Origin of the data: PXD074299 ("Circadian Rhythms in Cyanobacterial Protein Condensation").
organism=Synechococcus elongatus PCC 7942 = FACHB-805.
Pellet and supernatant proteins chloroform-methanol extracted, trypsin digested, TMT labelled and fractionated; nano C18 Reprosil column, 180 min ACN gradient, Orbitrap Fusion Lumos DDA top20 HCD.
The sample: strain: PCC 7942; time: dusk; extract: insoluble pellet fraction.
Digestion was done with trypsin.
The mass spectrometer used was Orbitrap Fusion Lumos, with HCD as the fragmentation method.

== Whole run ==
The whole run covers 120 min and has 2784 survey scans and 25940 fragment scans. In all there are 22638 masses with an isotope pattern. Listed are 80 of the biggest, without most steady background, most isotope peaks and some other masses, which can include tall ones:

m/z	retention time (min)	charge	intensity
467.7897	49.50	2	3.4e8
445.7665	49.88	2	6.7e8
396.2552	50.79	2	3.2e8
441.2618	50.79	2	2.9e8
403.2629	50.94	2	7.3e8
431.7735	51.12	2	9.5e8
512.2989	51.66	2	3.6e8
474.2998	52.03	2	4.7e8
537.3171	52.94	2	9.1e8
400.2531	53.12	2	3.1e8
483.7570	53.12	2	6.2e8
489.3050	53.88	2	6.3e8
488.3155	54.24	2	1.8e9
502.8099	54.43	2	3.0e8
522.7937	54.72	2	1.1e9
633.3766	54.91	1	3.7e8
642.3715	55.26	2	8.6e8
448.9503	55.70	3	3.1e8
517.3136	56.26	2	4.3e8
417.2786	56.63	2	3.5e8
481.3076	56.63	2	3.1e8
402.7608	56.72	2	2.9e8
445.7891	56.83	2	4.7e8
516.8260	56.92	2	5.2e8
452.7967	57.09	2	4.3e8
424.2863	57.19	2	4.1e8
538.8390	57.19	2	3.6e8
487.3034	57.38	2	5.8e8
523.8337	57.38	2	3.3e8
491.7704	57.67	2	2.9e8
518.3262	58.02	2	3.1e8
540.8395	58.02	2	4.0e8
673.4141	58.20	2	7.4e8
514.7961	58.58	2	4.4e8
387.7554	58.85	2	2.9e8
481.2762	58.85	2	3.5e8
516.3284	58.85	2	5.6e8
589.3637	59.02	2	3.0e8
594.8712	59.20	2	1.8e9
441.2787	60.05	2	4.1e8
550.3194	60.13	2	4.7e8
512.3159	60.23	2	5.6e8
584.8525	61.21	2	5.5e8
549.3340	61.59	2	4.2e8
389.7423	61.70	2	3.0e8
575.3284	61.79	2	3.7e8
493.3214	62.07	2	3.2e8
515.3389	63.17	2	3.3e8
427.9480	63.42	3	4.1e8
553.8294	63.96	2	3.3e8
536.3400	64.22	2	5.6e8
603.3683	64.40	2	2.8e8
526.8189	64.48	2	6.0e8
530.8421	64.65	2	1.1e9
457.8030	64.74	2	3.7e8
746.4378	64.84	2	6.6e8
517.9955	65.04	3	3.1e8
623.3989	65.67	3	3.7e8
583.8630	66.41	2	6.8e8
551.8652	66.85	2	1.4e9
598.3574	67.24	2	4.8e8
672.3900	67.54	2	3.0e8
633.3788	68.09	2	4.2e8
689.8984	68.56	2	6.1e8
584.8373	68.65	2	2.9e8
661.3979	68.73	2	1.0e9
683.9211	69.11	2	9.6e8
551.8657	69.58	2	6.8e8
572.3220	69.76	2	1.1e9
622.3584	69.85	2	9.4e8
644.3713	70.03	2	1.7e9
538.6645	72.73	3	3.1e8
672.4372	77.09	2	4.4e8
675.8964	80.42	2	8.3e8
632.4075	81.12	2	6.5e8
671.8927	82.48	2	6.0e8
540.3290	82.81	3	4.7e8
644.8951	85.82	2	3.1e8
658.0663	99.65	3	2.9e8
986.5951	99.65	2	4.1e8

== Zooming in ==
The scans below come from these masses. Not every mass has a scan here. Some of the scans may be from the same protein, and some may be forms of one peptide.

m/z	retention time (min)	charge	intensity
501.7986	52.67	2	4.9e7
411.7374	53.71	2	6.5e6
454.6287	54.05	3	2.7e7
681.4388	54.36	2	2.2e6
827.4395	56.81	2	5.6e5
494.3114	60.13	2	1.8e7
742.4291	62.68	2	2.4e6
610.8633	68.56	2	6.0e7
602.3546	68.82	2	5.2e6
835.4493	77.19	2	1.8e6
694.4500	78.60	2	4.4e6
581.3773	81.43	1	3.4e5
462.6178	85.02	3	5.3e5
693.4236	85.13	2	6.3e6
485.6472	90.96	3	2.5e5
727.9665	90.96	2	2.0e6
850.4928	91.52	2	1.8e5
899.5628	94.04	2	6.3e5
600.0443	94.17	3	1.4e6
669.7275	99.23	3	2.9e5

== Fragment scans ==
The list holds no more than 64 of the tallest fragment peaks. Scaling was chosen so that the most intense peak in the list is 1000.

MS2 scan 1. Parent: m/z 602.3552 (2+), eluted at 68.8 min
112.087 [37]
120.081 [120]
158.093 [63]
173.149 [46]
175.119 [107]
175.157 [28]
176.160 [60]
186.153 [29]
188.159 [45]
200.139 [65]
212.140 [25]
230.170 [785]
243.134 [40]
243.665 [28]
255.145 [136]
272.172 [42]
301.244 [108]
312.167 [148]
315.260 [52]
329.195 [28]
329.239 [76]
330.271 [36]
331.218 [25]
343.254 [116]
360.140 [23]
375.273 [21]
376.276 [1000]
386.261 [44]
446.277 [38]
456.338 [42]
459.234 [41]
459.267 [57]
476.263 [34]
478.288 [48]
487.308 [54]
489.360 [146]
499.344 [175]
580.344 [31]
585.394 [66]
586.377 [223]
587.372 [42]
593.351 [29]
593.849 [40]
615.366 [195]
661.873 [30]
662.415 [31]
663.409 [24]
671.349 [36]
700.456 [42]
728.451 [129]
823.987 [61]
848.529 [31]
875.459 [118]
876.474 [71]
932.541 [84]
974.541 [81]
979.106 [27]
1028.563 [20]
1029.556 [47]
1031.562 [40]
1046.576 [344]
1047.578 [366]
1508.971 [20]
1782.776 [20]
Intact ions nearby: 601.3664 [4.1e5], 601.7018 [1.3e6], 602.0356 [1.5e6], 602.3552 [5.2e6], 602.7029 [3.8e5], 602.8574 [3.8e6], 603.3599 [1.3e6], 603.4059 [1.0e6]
Rank 1: (tmt)-VGTQLFGPR, probability 99%
Peak identities:
175.119 → y(1)
272.172 → y(2)
329.195 → y(3)
476.263 → y(4)
329.239 → b(1)
386.261 → b(2)
487.308 → b(3)
615.366 → b(4)
728.451 → b(5)
932.541 → b(7)
158.093 → y(1)-17
255.145 → y(2)-17
312.167 → y(3)-17
459.234 → y(4)-17
301.244 → a(1)
587.372 → a(4)
700.456 → a(5)
593.351 → precursor-18(2+)
593.849 → precursor-17(2+)
112.087 → imm(R-17)
120.081 → imm(F)
230.170 → tag ion

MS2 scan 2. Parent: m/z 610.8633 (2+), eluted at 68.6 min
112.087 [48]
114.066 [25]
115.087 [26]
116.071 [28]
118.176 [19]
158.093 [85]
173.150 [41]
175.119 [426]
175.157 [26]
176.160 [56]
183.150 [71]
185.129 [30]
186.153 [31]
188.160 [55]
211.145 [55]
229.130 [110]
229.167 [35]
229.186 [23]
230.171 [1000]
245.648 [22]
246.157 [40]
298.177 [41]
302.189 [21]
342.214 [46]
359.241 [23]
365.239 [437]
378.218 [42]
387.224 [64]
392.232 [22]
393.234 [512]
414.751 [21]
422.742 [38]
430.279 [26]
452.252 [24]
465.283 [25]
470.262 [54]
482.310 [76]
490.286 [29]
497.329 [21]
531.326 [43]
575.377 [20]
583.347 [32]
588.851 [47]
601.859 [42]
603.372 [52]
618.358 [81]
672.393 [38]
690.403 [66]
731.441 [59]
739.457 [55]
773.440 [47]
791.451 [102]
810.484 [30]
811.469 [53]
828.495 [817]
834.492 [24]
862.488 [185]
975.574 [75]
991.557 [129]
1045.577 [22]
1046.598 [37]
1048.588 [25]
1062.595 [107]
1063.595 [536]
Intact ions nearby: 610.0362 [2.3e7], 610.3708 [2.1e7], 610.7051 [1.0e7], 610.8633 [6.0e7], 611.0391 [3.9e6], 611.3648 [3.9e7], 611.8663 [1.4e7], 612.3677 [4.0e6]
Rank 1: (tmt)-YPLSTALAR, probability 99%
Peak identities:
175.119 → y(1)
246.157 → y(2)
359.241 → y(3)
430.279 → y(4)
531.326 → y(5)
618.358 → y(6)
731.441 → y(7)
828.495 → y(8)
414.751 → y(8)(2+)
393.234 → b(1)
490.286 → b(2)
603.372 → b(3)
690.403 → b(4)
791.451 → b(5)
862.488 → b(6)
975.574 → b(7)
158.093 → y(1)-17
229.130 → y(2)-17
342.214 → y(3)-17
810.484 → y(8)-18
811.469 → y(8)-17
672.393 → b(4)-18
773.440 → b(5)-18
365.239 → a(1)
575.377 → a(3)
834.492 → a(6)
601.859 → precursor-18(2+)
183.150 → PL-28 internal
185.129 → AL internal
211.145 → PL internal
298.177 → PLS internal
470.262 → PLSTA internal
583.347 → PLSTAL internal
112.087 → imm(R-17)
230.171 → tag ion

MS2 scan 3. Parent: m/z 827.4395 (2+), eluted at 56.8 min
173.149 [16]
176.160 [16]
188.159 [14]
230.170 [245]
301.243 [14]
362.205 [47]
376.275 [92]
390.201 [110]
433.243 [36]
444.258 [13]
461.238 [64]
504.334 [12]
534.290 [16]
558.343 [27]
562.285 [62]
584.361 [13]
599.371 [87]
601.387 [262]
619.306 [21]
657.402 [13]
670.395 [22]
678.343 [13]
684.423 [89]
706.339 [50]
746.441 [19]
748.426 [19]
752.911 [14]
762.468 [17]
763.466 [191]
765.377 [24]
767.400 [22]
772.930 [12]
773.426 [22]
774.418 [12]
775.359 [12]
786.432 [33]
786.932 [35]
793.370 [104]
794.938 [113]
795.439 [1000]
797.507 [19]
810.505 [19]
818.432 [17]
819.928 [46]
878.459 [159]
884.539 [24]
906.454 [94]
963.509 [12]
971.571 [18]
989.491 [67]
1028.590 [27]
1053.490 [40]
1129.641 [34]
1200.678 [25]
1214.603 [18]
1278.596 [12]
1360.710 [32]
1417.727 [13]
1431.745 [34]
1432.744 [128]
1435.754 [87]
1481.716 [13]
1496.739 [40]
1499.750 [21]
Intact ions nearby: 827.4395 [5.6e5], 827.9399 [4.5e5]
Rank 1: (tmt)-C(cam)ATGSSIM(ox)PQK(tmt), probability 99%
Peak identities:
376.275 → y(1)
504.334 → y(2)
601.387 → y(3)
748.426 → y(4)
390.201 → b(1)
461.238 → b(2)
562.285 → b(3)
619.306 → b(4)
706.339 → b(5)
793.370 → b(6)
906.454 → b(7)
1053.490 → b(8)
1278.596 → b(10)
584.361 → y(3)-17
684.423 → y(4)-64
797.507 → y(5)-64
884.539 → y(6)-64
971.571 → y(7)-64
1028.590 → y(8)-64
1129.641 → y(9)-64
1200.678 → y(10)-64
775.359 → b(6)-18
989.491 → b(8)-64
1214.603 → b(10)-64
362.205 → a(1)
433.243 → a(2)
534.290 → a(3)
678.343 → a(5)
765.377 → a(6)
878.459 → a(7)
795.439 → precursor-64(2+)
818.432 → precursor-18(2+)
230.170 → tag ion

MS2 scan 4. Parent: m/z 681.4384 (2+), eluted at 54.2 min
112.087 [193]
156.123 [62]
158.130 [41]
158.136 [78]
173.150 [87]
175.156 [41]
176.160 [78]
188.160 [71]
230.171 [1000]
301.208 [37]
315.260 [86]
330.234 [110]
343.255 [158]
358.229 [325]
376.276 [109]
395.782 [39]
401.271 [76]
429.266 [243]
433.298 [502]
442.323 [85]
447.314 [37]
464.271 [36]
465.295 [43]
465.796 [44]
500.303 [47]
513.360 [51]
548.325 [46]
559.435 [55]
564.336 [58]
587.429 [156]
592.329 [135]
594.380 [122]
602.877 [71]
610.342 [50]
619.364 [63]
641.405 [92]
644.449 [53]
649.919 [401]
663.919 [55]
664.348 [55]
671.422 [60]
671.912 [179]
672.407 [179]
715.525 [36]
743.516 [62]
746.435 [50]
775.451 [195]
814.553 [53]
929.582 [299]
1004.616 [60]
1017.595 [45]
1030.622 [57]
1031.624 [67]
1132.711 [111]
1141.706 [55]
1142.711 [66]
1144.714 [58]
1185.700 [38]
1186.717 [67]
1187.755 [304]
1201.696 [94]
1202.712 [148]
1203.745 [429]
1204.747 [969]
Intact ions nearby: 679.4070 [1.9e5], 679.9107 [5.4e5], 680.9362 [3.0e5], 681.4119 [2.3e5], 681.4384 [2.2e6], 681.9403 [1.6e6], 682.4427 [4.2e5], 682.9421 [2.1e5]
Rank 1: (tmt)-K(tmt)GVADGK(tmt), probability 99%
Peak identities:
376.276 → y(1)
433.298 → y(2)
548.325 → y(3)
619.364 → y(4)
775.451 → y(6)
587.429 → b(1)
644.449 → b(2)
743.516 → b(3)
814.553 → b(4)
929.582 → b(5)
465.295 → b(5)(2+)
559.435 → a(1)
715.525 → a(3)
230.171 → tag ion
465.796 → b(5)(2+)+i

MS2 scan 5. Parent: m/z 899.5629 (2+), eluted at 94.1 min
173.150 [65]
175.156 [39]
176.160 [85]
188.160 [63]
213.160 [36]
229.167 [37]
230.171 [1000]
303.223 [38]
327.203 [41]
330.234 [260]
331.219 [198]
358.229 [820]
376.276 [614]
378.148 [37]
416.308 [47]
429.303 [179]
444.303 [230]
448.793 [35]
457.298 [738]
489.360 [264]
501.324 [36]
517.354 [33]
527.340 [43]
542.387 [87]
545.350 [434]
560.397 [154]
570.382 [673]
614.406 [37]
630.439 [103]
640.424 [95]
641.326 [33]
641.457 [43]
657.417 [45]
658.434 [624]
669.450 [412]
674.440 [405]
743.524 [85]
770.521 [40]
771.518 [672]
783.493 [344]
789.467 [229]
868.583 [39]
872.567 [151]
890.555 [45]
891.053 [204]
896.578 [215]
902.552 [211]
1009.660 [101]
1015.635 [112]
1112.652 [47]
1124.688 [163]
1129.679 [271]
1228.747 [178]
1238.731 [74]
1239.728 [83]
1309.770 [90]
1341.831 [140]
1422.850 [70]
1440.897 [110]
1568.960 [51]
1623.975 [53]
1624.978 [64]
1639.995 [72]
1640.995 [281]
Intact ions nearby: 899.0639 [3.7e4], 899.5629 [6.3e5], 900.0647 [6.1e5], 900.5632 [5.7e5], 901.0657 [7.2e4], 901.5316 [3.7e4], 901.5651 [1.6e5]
Rank 1: (tmt)-QVLVNLLDNAIK(tmt), probability 99%
Peak identities:
376.276 → y(1)
489.360 → y(2)
560.397 → y(3)
674.440 → y(4)
789.467 → y(5)
902.552 → y(6)
1015.635 → y(7)
1129.679 → y(8)
1228.747 → y(9)
1341.831 → y(10)
1440.897 → y(11)
358.229 → b(1)
457.298 → b(2)
570.382 → b(3)
669.450 → b(4)
783.493 → b(5)
896.578 → b(6)
1009.660 → b(7)
1124.688 → b(8)
1238.731 → b(9)
1309.770 → b(10)
1422.850 → b(11)
657.417 → y(4)-17
1112.652 → y(8)-17
330.234 → a(1)
429.303 → a(2)
542.387 → a(3)
641.457 → a(4)
868.583 → a(6)
890.555 → precursor-18(2+)
891.053 → precursor-17(2+)
213.160 → VL internal
327.203 → LVN internal
230.171 → tag ion
1239.728 → b(9)+i

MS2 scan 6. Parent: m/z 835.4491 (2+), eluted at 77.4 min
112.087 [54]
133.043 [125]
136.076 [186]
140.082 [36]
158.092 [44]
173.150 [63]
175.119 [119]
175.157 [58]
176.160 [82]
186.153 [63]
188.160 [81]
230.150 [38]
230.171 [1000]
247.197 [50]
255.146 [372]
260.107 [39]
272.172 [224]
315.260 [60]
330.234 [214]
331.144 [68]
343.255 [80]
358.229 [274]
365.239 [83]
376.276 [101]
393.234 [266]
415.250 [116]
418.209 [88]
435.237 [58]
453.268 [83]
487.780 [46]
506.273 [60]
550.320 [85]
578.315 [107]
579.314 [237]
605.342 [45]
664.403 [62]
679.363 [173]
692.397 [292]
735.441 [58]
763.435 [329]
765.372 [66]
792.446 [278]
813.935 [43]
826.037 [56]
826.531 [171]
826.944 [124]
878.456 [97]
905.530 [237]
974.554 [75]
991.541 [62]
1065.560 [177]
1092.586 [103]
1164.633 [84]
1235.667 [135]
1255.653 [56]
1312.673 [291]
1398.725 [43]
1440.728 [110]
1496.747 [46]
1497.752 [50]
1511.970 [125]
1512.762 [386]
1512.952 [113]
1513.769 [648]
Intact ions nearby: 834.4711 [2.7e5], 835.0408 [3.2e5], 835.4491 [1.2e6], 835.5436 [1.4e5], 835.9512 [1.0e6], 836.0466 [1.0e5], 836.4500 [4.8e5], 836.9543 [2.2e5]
Rank 1: (tmt)-QGYTLLC(cam)VAYPR, probability 99%
Peak identities:
175.119 → y(1)
272.172 → y(2)
435.237 → y(3)
506.273 → y(4)
605.342 → y(5)
765.372 → y(6)
878.456 → y(7)
991.541 → y(8)
1092.586 → y(9)
1255.653 → y(10)
1312.673 → y(11)
358.229 → b(1)
415.250 → b(2)
578.315 → b(3)
679.363 → b(4)
792.446 → b(5)
905.530 → b(6)
1065.560 → b(7)
1164.633 → b(8)
1235.667 → b(9)
1398.725 → b(10)
158.092 → y(1)-17
255.146 → y(2)-17
418.209 → y(3)-17
330.234 → a(1)
550.320 → a(3)
826.944 → precursor-17(2+)
260.107 → C(cam)V internal
331.144 → C(cam)VA internal
112.087 → imm(R-17)
133.043 → imm(C(cam))
136.076 → imm(Y)
230.171 → tag ion

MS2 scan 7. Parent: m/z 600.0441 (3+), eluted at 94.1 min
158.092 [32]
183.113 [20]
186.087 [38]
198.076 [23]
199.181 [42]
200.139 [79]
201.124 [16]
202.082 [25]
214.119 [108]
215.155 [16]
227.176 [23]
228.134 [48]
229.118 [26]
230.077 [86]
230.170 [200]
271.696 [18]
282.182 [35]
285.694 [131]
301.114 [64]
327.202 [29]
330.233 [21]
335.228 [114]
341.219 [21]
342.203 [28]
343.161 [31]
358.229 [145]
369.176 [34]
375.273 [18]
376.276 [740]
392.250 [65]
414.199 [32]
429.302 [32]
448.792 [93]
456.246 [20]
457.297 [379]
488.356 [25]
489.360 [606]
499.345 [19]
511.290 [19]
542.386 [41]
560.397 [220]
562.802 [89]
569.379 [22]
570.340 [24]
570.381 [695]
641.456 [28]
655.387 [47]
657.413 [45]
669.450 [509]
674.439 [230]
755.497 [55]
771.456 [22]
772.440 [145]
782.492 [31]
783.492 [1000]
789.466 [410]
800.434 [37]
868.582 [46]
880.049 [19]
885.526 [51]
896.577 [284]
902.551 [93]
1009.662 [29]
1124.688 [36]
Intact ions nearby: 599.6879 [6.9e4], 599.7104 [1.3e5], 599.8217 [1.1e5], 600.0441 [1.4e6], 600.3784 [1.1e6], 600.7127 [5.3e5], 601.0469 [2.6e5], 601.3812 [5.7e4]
Same neutral mass as scan 5, at another charge and at about the same time. Shared peaks include that scan's b(7), b(8), y(1), y(2), y(3), y(4), y(5) and y(6).
Rank 1: (tmt)-QVLVNLLDNAIK(tmt), probability 99%
Peak identities:
376.276 → y(1)
489.360 → y(2)
560.397 → y(3)
674.439 → y(4)
789.466 → y(5)
902.551 → y(6)
358.229 → b(1)
457.297 → b(2)
570.381 → b(3)
669.450 → b(4)
783.492 → b(5)
896.577 → b(6)
1009.662 → b(7)
1124.688 → b(8)
657.413 → y(4)-17
771.456 → y(5)-18
772.440 → y(5)-17
885.526 → y(6)-17
330.233 → a(1)
429.302 → a(2)
542.386 → a(3)
641.456 → a(4)
755.497 → a(5)
868.582 → a(6)
158.092 → NA-28 internal
186.087 → NA internal
199.181 → LL-28 internal
200.139 → NL-28 internal
201.124 → LD-28 internal
202.082 → DN-28 internal
214.119 → VN internal
227.176 → LL internal
228.134 → NL internal
229.118 → LD internal
230.077 → DN internal
301.114 → DNA internal
327.202 → LVN internal
341.219 → NLL internal
342.203 → LLD internal
343.161 → LDN internal
414.199 → LDNA internal
456.246 → NLLD internal
230.170 → tag ion

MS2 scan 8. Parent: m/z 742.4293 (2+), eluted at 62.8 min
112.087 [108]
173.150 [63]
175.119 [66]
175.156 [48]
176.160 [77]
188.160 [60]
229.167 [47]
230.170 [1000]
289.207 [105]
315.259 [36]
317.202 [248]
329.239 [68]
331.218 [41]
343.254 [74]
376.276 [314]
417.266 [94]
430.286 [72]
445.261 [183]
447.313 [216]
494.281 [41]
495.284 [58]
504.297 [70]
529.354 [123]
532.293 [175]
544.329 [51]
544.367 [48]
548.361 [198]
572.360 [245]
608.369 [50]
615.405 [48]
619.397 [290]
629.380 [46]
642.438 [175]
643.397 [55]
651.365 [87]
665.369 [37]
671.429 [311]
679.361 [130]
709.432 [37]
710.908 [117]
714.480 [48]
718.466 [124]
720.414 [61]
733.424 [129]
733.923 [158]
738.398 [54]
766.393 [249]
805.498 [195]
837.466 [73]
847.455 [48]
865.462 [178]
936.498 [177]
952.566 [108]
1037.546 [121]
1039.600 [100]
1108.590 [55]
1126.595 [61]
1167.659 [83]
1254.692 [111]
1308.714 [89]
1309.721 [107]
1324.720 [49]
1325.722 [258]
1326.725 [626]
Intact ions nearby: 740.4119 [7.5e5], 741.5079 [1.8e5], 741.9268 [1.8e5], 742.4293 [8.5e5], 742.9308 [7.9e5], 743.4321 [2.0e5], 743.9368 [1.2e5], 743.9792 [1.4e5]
Rank 1: (tmt)-SQSFSVATAK(tmt), probability 99%
Peak identities:
376.276 → y(1)
447.313 → y(2)
548.361 → y(3)
619.397 → y(4)
718.466 → y(5)
805.498 → y(6)
952.566 → y(7)
1039.600 → y(8)
1167.659 → y(9)
317.202 → b(1)
445.261 → b(2)
532.293 → b(3)
679.361 → b(4)
766.393 → b(5)
865.462 → b(6)
936.498 → b(7)
1037.546 → b(8)
1108.590 → b(9)
430.286 → y(2)-17
847.455 → b(6)-18
289.207 → a(1)
417.266 → a(2)
504.297 → a(3)
651.365 → a(4)
738.398 → a(5)
837.466 → a(6)
733.424 → precursor-18(2+)
733.923 → precursor-17(2+)
230.170 → tag ion

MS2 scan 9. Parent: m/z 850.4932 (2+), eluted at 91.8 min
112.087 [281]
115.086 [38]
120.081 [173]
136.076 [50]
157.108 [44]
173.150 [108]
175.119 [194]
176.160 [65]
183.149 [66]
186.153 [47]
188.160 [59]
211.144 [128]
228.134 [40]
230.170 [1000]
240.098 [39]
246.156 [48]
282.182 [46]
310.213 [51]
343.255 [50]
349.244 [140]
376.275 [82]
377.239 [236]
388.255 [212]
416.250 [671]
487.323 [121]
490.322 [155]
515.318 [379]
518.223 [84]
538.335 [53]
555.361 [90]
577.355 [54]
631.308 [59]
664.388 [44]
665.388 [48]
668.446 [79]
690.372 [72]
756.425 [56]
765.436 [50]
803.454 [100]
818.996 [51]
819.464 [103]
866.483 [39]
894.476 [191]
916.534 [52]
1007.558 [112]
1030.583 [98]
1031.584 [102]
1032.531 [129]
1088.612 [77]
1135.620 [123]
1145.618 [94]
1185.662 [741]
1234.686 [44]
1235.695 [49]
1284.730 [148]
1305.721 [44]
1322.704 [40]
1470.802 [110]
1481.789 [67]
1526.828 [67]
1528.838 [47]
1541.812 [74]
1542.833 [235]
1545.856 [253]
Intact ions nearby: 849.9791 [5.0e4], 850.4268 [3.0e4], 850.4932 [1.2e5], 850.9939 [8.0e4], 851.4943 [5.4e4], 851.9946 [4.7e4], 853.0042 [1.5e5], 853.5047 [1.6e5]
Rank 1: (tmt)-WVPGSFEIPLVAR, probability 99%
Peak identities:
175.119 → y(1)
246.156 → y(2)
555.361 → y(5)
668.446 → y(6)
1031.584 → y(9)
1088.612 → y(10)
1185.662 → y(11)
1284.730 → y(12)
416.250 → b(1)
515.318 → b(2)
756.425 → b(5)
1032.531 → b(7)
1145.618 → b(8)
157.108 → y(1)-18
538.335 → y(5)-17
388.255 → a(1)
487.323 → a(2)
183.149 → IP-28 internal
211.144 → IP internal
310.213 → PLV internal
518.223 → PGSFE internal
631.308 → PGSFEI internal
112.087 → imm(R-17)
120.081 → imm(F)
230.170 → tag ion

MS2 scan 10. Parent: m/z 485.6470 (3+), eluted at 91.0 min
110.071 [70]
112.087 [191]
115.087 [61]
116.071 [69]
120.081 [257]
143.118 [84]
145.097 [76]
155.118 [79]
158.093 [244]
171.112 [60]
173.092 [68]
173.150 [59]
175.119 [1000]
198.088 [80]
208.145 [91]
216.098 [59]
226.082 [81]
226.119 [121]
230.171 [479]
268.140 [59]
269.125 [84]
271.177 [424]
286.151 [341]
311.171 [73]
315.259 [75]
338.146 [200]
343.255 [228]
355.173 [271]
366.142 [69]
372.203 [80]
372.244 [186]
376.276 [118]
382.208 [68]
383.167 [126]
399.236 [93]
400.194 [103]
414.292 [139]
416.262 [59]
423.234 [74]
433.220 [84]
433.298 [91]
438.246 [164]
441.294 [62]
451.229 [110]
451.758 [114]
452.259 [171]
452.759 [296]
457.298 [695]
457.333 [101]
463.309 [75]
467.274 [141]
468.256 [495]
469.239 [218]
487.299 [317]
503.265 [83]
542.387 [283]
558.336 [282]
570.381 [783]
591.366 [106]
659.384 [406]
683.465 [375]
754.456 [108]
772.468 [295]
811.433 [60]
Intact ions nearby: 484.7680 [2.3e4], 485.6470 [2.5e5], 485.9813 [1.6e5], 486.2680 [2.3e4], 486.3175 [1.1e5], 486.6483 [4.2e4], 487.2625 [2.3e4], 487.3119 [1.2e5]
Rank 1: (tmt)-INLLLTAAQLR, probability 99%
Peak identities:
175.119 → y(1)
416.262 → y(3)
487.299 → y(4)
558.336 → y(5)
659.384 → y(6)
772.468 → y(7)
343.255 → b(1)
457.298 → b(2)
570.381 → b(3)
683.465 → b(4)
158.093 → y(1)-17
271.177 → y(2)-17
399.236 → y(3)-17
754.456 → y(7)-18
315.259 → a(1)
542.387 → a(3)
145.097 → TA-28 internal
173.092 → TA internal
112.087 → imm(R-17)
230.171 → tag ion

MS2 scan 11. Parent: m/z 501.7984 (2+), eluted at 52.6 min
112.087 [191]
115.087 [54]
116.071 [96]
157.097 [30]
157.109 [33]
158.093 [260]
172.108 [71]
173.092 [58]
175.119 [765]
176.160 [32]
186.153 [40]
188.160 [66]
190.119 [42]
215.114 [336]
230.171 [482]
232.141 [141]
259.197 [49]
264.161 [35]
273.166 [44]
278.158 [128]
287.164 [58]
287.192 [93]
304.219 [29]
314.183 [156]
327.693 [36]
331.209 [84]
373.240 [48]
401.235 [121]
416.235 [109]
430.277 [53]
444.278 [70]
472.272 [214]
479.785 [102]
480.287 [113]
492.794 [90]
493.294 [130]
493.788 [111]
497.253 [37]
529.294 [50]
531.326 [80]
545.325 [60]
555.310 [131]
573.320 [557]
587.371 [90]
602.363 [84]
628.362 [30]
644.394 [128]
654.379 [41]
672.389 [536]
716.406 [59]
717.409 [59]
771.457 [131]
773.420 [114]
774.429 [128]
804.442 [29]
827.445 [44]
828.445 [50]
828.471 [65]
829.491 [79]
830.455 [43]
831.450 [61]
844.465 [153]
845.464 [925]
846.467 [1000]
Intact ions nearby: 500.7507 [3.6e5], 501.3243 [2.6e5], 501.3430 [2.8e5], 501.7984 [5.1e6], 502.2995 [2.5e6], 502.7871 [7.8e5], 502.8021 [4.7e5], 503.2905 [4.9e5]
Rank 1: (tmt)-GNATVVGR, probability 99%
Peak identities:
175.119 → y(1)
232.141 → y(2)
331.209 → y(3)
430.277 → y(4)
531.326 → y(5)
602.363 → y(6)
716.406 → y(7)
287.192 → b(1)
401.235 → b(2)
472.272 → b(3)
573.320 → b(4)
672.389 → b(5)
771.457 → b(6)
828.471 → b(7)
157.109 → y(1)-18
158.093 → y(1)-17
215.114 → y(2)-17
314.183 → y(3)-17
555.310 → b(4)-18
654.379 → b(5)-18
259.197 → a(1)
373.240 → a(2)
444.278 → a(3)
545.325 → a(4)
644.394 → a(5)
492.794 → precursor-18(2+)
157.097 → VG internal
173.092 → AT internal
112.087 → imm(R-17)
230.171 → tag ion

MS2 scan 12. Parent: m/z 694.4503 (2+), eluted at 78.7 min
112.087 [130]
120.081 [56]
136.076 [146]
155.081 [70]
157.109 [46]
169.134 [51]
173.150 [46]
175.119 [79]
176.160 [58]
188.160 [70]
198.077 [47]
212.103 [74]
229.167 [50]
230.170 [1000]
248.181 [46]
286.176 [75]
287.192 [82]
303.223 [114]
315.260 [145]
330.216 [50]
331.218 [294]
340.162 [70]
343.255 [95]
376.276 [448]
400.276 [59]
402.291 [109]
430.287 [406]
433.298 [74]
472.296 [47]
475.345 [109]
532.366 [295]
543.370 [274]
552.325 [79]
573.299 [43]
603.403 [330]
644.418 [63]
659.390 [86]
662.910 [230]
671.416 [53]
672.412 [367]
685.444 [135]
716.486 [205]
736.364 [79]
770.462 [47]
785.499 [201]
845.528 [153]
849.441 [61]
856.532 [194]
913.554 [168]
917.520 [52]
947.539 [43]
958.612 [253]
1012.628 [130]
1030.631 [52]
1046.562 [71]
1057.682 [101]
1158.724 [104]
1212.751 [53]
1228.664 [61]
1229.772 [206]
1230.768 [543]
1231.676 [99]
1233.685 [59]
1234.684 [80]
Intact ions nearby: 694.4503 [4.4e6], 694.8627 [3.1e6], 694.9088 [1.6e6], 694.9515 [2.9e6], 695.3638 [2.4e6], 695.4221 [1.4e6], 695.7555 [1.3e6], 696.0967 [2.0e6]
Rank 1: (tmt)-TVLELAGVK(tmt), probability 99%
Peak identities:
376.276 → y(1)
475.345 → y(2)
532.366 → y(3)
603.403 → y(4)
716.486 → y(5)
845.528 → y(6)
958.612 → y(7)
1057.682 → y(8)
331.218 → b(1)
430.287 → b(2)
543.370 → b(3)
672.412 → b(4)
785.499 → b(5)
856.532 → b(6)
913.554 → b(7)
1012.628 → b(8)
303.223 → a(1)
402.291 → a(2)
644.418 → a(4)
685.444 → precursor-18(2+)
230.170 → tag ion

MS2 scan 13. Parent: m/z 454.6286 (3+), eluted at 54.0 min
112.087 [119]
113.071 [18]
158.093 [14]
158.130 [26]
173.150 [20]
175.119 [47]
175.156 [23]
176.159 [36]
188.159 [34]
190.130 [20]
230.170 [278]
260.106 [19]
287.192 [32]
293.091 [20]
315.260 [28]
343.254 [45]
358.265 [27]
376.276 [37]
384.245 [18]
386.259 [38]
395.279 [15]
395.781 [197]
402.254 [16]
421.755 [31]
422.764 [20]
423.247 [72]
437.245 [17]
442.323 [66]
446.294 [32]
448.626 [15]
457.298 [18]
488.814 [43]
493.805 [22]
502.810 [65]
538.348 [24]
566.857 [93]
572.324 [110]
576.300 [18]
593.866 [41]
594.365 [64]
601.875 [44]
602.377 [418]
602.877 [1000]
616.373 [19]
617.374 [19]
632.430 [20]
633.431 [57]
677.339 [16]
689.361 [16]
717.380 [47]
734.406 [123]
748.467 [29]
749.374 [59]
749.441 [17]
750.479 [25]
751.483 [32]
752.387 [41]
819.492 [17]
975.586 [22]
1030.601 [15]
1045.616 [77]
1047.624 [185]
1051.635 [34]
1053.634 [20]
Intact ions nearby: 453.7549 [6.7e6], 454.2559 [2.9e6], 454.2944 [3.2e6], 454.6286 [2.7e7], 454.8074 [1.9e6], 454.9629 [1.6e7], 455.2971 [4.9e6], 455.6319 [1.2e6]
Rank 1: (tmt)-GVADGK(tmt)K(tmt), probability 90%
Peak identities:
376.276 → y(1)
395.781 → y(3)(2+)
488.814 → y(5)(2+)
538.348 → y(6)(2+)
287.192 → b(1)
386.259 → b(2)
457.298 → b(3)
572.324 → b(4)
493.805 → b(6)(2+)
358.265 → a(2)
448.626 → precursor-18(3+)
230.170 → tag ion

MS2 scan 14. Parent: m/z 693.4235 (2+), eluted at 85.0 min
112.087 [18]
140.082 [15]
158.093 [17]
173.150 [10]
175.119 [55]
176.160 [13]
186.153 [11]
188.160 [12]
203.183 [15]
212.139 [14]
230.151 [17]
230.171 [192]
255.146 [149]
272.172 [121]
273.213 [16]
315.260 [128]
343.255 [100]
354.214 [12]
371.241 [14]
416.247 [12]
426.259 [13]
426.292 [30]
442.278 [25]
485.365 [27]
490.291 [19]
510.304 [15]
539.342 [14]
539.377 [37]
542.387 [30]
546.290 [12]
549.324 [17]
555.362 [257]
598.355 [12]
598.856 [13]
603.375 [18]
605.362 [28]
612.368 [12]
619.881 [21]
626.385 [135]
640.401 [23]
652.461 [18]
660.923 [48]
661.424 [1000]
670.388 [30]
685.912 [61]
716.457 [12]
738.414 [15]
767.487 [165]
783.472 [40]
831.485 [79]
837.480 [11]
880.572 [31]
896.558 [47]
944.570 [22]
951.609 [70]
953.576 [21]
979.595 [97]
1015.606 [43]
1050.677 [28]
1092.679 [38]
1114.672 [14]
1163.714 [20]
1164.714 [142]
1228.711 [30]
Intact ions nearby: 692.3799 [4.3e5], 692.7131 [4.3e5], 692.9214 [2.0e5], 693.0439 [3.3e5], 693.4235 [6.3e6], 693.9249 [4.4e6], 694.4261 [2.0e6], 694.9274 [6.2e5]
Rank 1: (tmt)-LM(ox)LIDIAVPR, probability 99%
Peak identities:
175.119 → y(1)
272.172 → y(2)
371.241 → y(3)
442.278 → y(4)
555.362 → y(5)
670.388 → y(6)
783.472 → y(7)
896.558 → y(8)
343.255 → b(1)
490.291 → b(2)
603.375 → b(3)
716.457 → b(4)
831.485 → b(5)
944.570 → b(6)
1015.606 → b(7)
1114.672 → b(8)
158.093 → y(1)-17
255.146 → y(2)-17
354.214 → y(3)-17
979.595 → y(9)-64
426.292 → b(2)-64
539.377 → b(3)-64
652.461 → b(4)-64
767.487 → b(5)-64
880.572 → b(6)-64
951.609 → b(7)-64
1050.677 → b(8)-64
315.260 → a(1)
661.424 → precursor-64(2+)
112.087 → imm(R-17)
230.171 → tag ion

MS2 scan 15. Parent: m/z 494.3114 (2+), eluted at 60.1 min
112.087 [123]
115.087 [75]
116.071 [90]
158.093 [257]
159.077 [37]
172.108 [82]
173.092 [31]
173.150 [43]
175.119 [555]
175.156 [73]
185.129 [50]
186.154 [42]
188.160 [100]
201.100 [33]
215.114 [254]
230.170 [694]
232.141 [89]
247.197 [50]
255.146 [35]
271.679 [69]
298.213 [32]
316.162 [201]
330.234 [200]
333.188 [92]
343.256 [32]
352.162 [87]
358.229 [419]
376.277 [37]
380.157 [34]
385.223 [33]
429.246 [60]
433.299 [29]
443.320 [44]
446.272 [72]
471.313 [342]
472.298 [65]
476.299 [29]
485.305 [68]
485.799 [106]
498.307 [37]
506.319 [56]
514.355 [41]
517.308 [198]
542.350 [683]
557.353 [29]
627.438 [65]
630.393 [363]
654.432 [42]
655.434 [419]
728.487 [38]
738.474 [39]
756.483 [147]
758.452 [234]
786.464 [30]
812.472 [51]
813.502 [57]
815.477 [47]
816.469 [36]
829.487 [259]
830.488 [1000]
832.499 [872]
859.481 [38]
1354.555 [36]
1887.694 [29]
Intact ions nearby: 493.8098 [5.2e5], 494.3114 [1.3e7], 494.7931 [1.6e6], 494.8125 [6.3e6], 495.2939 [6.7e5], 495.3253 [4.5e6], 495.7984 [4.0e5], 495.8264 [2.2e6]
Rank 1: (tmt)-QLALTGR, probability 99%
Peak identities:
175.119 → y(1)
232.141 → y(2)
333.188 → y(3)
446.272 → y(4)
517.308 → y(5)
630.393 → y(6)
358.229 → b(1)
471.313 → b(2)
542.350 → b(3)
655.434 → b(4)
756.483 → b(5)
813.502 → b(6)
158.093 → y(1)-17
215.114 → y(2)-17
316.162 → y(3)-17
429.246 → y(4)-17
738.474 → b(5)-18
330.234 → a(1)
443.320 → a(2)
514.355 → a(3)
627.438 → a(4)
728.487 → a(5)
485.305 → precursor-18(2+)
485.799 → precursor-17(2+)
159.077 → TG internal
185.129 → LA internal
298.213 → LAL internal
112.087 → imm(R-17)
230.170 → tag ion

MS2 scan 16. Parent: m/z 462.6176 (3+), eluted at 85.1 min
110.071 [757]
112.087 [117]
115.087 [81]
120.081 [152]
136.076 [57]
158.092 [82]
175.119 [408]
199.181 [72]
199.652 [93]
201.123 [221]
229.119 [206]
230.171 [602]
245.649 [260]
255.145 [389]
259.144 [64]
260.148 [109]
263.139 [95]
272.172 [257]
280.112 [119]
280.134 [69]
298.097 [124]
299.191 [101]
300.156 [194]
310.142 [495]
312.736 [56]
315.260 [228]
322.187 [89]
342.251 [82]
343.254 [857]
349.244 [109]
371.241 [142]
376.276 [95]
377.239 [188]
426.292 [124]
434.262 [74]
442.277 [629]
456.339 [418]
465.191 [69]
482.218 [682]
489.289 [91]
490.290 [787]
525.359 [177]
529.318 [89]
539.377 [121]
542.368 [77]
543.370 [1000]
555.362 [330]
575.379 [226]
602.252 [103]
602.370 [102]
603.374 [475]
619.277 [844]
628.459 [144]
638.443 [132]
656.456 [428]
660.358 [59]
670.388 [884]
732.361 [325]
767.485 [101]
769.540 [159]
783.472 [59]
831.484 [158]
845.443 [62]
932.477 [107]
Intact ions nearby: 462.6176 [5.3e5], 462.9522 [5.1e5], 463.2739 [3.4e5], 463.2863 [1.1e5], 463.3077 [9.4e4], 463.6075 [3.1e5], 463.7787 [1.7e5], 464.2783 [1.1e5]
The same neutral mass as scan 14, at another charge and at about the same time. Shared peaks include that scan's b(5), y(1), y(2), y(3), y(4), y(5), y(6) and y(7).
Rank 1: (tmt)-LM(ox)LIDIAVPR, probability 99%
Peak identities:
175.119 → y(1)
272.172 → y(2)
371.241 → y(3)
442.277 → y(4)
555.362 → y(5)
670.388 → y(6)
783.472 → y(7)
343.254 → b(1)
490.290 → b(2)
603.374 → b(3)
831.484 → b(5)
158.092 → y(1)-17
255.145 → y(2)-17
426.292 → b(2)-64
539.377 → b(3)-64
767.485 → b(5)-64
315.260 → a(1)
575.379 → a(3)
300.156 → DIA internal
112.087 → imm(R-17)
230.171 → tag ion
Likely interfering peptide: (tmt)-LISLLHC(cam)FR [z=3] - y(2) 322.187, b(2) 456.339, y(3) 482.218, b(3) 543.370, y(4) 619.277, b(4) 656.456, y(5) 732.361, b(5) 769.540, y(6) 845.443, y(7) 932.477

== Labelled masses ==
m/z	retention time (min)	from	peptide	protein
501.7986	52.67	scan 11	(tmt)-GNATVVGR	argG
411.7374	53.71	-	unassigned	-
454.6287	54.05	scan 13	(tmt)-GVADGK(tmt)K(tmt)	rpsE
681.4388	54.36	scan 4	(tmt)-K(tmt)GVADGK(tmt)	rpsE
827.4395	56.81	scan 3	(tmt)-C(cam)ATGSSIM(ox)PQK(tmt)	argH
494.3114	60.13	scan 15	(tmt)-QLALTGR	ribH
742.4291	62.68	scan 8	(tmt)-SQSFSVATAK(tmt)	sasA
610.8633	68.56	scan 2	(tmt)-YPLSTALAR	argG
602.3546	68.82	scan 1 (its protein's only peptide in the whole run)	(tmt)-VGTQLFGPR	Pyridoxal phosphate homeostasis protein (Q31LH9) (rests on one peptide)
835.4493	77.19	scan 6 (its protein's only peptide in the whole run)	(tmt)-QGYTLLC(cam)VAYPR	petF2 (rests on one peptide)
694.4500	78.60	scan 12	(tmt)-TVLELAGVK(tmt)	rpsE
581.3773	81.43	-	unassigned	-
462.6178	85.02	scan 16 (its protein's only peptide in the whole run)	(tmt)-LM(ox)LIDIAVPR	hemA (rests on one peptide)
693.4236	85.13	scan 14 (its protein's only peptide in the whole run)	(tmt)-LM(ox)LIDIAVPR	hemA (rests on one peptide)
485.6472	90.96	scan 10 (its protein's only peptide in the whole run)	(tmt)-INLLLTAAQLR	DUF3084 domain-containing protein (Q31S09) (rests on one peptide)
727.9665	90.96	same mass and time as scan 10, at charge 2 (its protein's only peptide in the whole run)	(tmt)-INLLLTAAQLR	DUF3084 domain-containing protein (Q31S09) (rests on one peptide)
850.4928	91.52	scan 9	(tmt)-WVPGSFEIPLVAR	ribH
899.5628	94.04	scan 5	(tmt)-QVLVNLLDNAIK(tmt)	sasA
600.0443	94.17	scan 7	(tmt)-QVLVNLLDNAIK(tmt)	sasA
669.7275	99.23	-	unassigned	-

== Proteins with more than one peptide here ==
- Scans 2 and 11: 2 peptides of Argininosuccinate synthase (argG, Q31SC8). These scans cover residues 89-97 and 348-355 of its 400 residues.
- Scans 4, 12 and 13: 3 peptides of Small ribosomal subunit protein uS5 (rpsE, Q31L23). These scans cover residues 76-83 and 128-136 of its 180 residues.
- Scans 5, 7 and 8: 2 peptides of Adaptive-response sensory kinase SasA (sasA, Q06904). These scans cover residues 181-190 and 278-289 of its 387 residues.
- Scans 9 and 15: 2 peptides of 6,7-dimethyl-8-ribityllumazine synthase (ribH, Q31KZ5). These scans cover residues 57-76 of its 181 residues.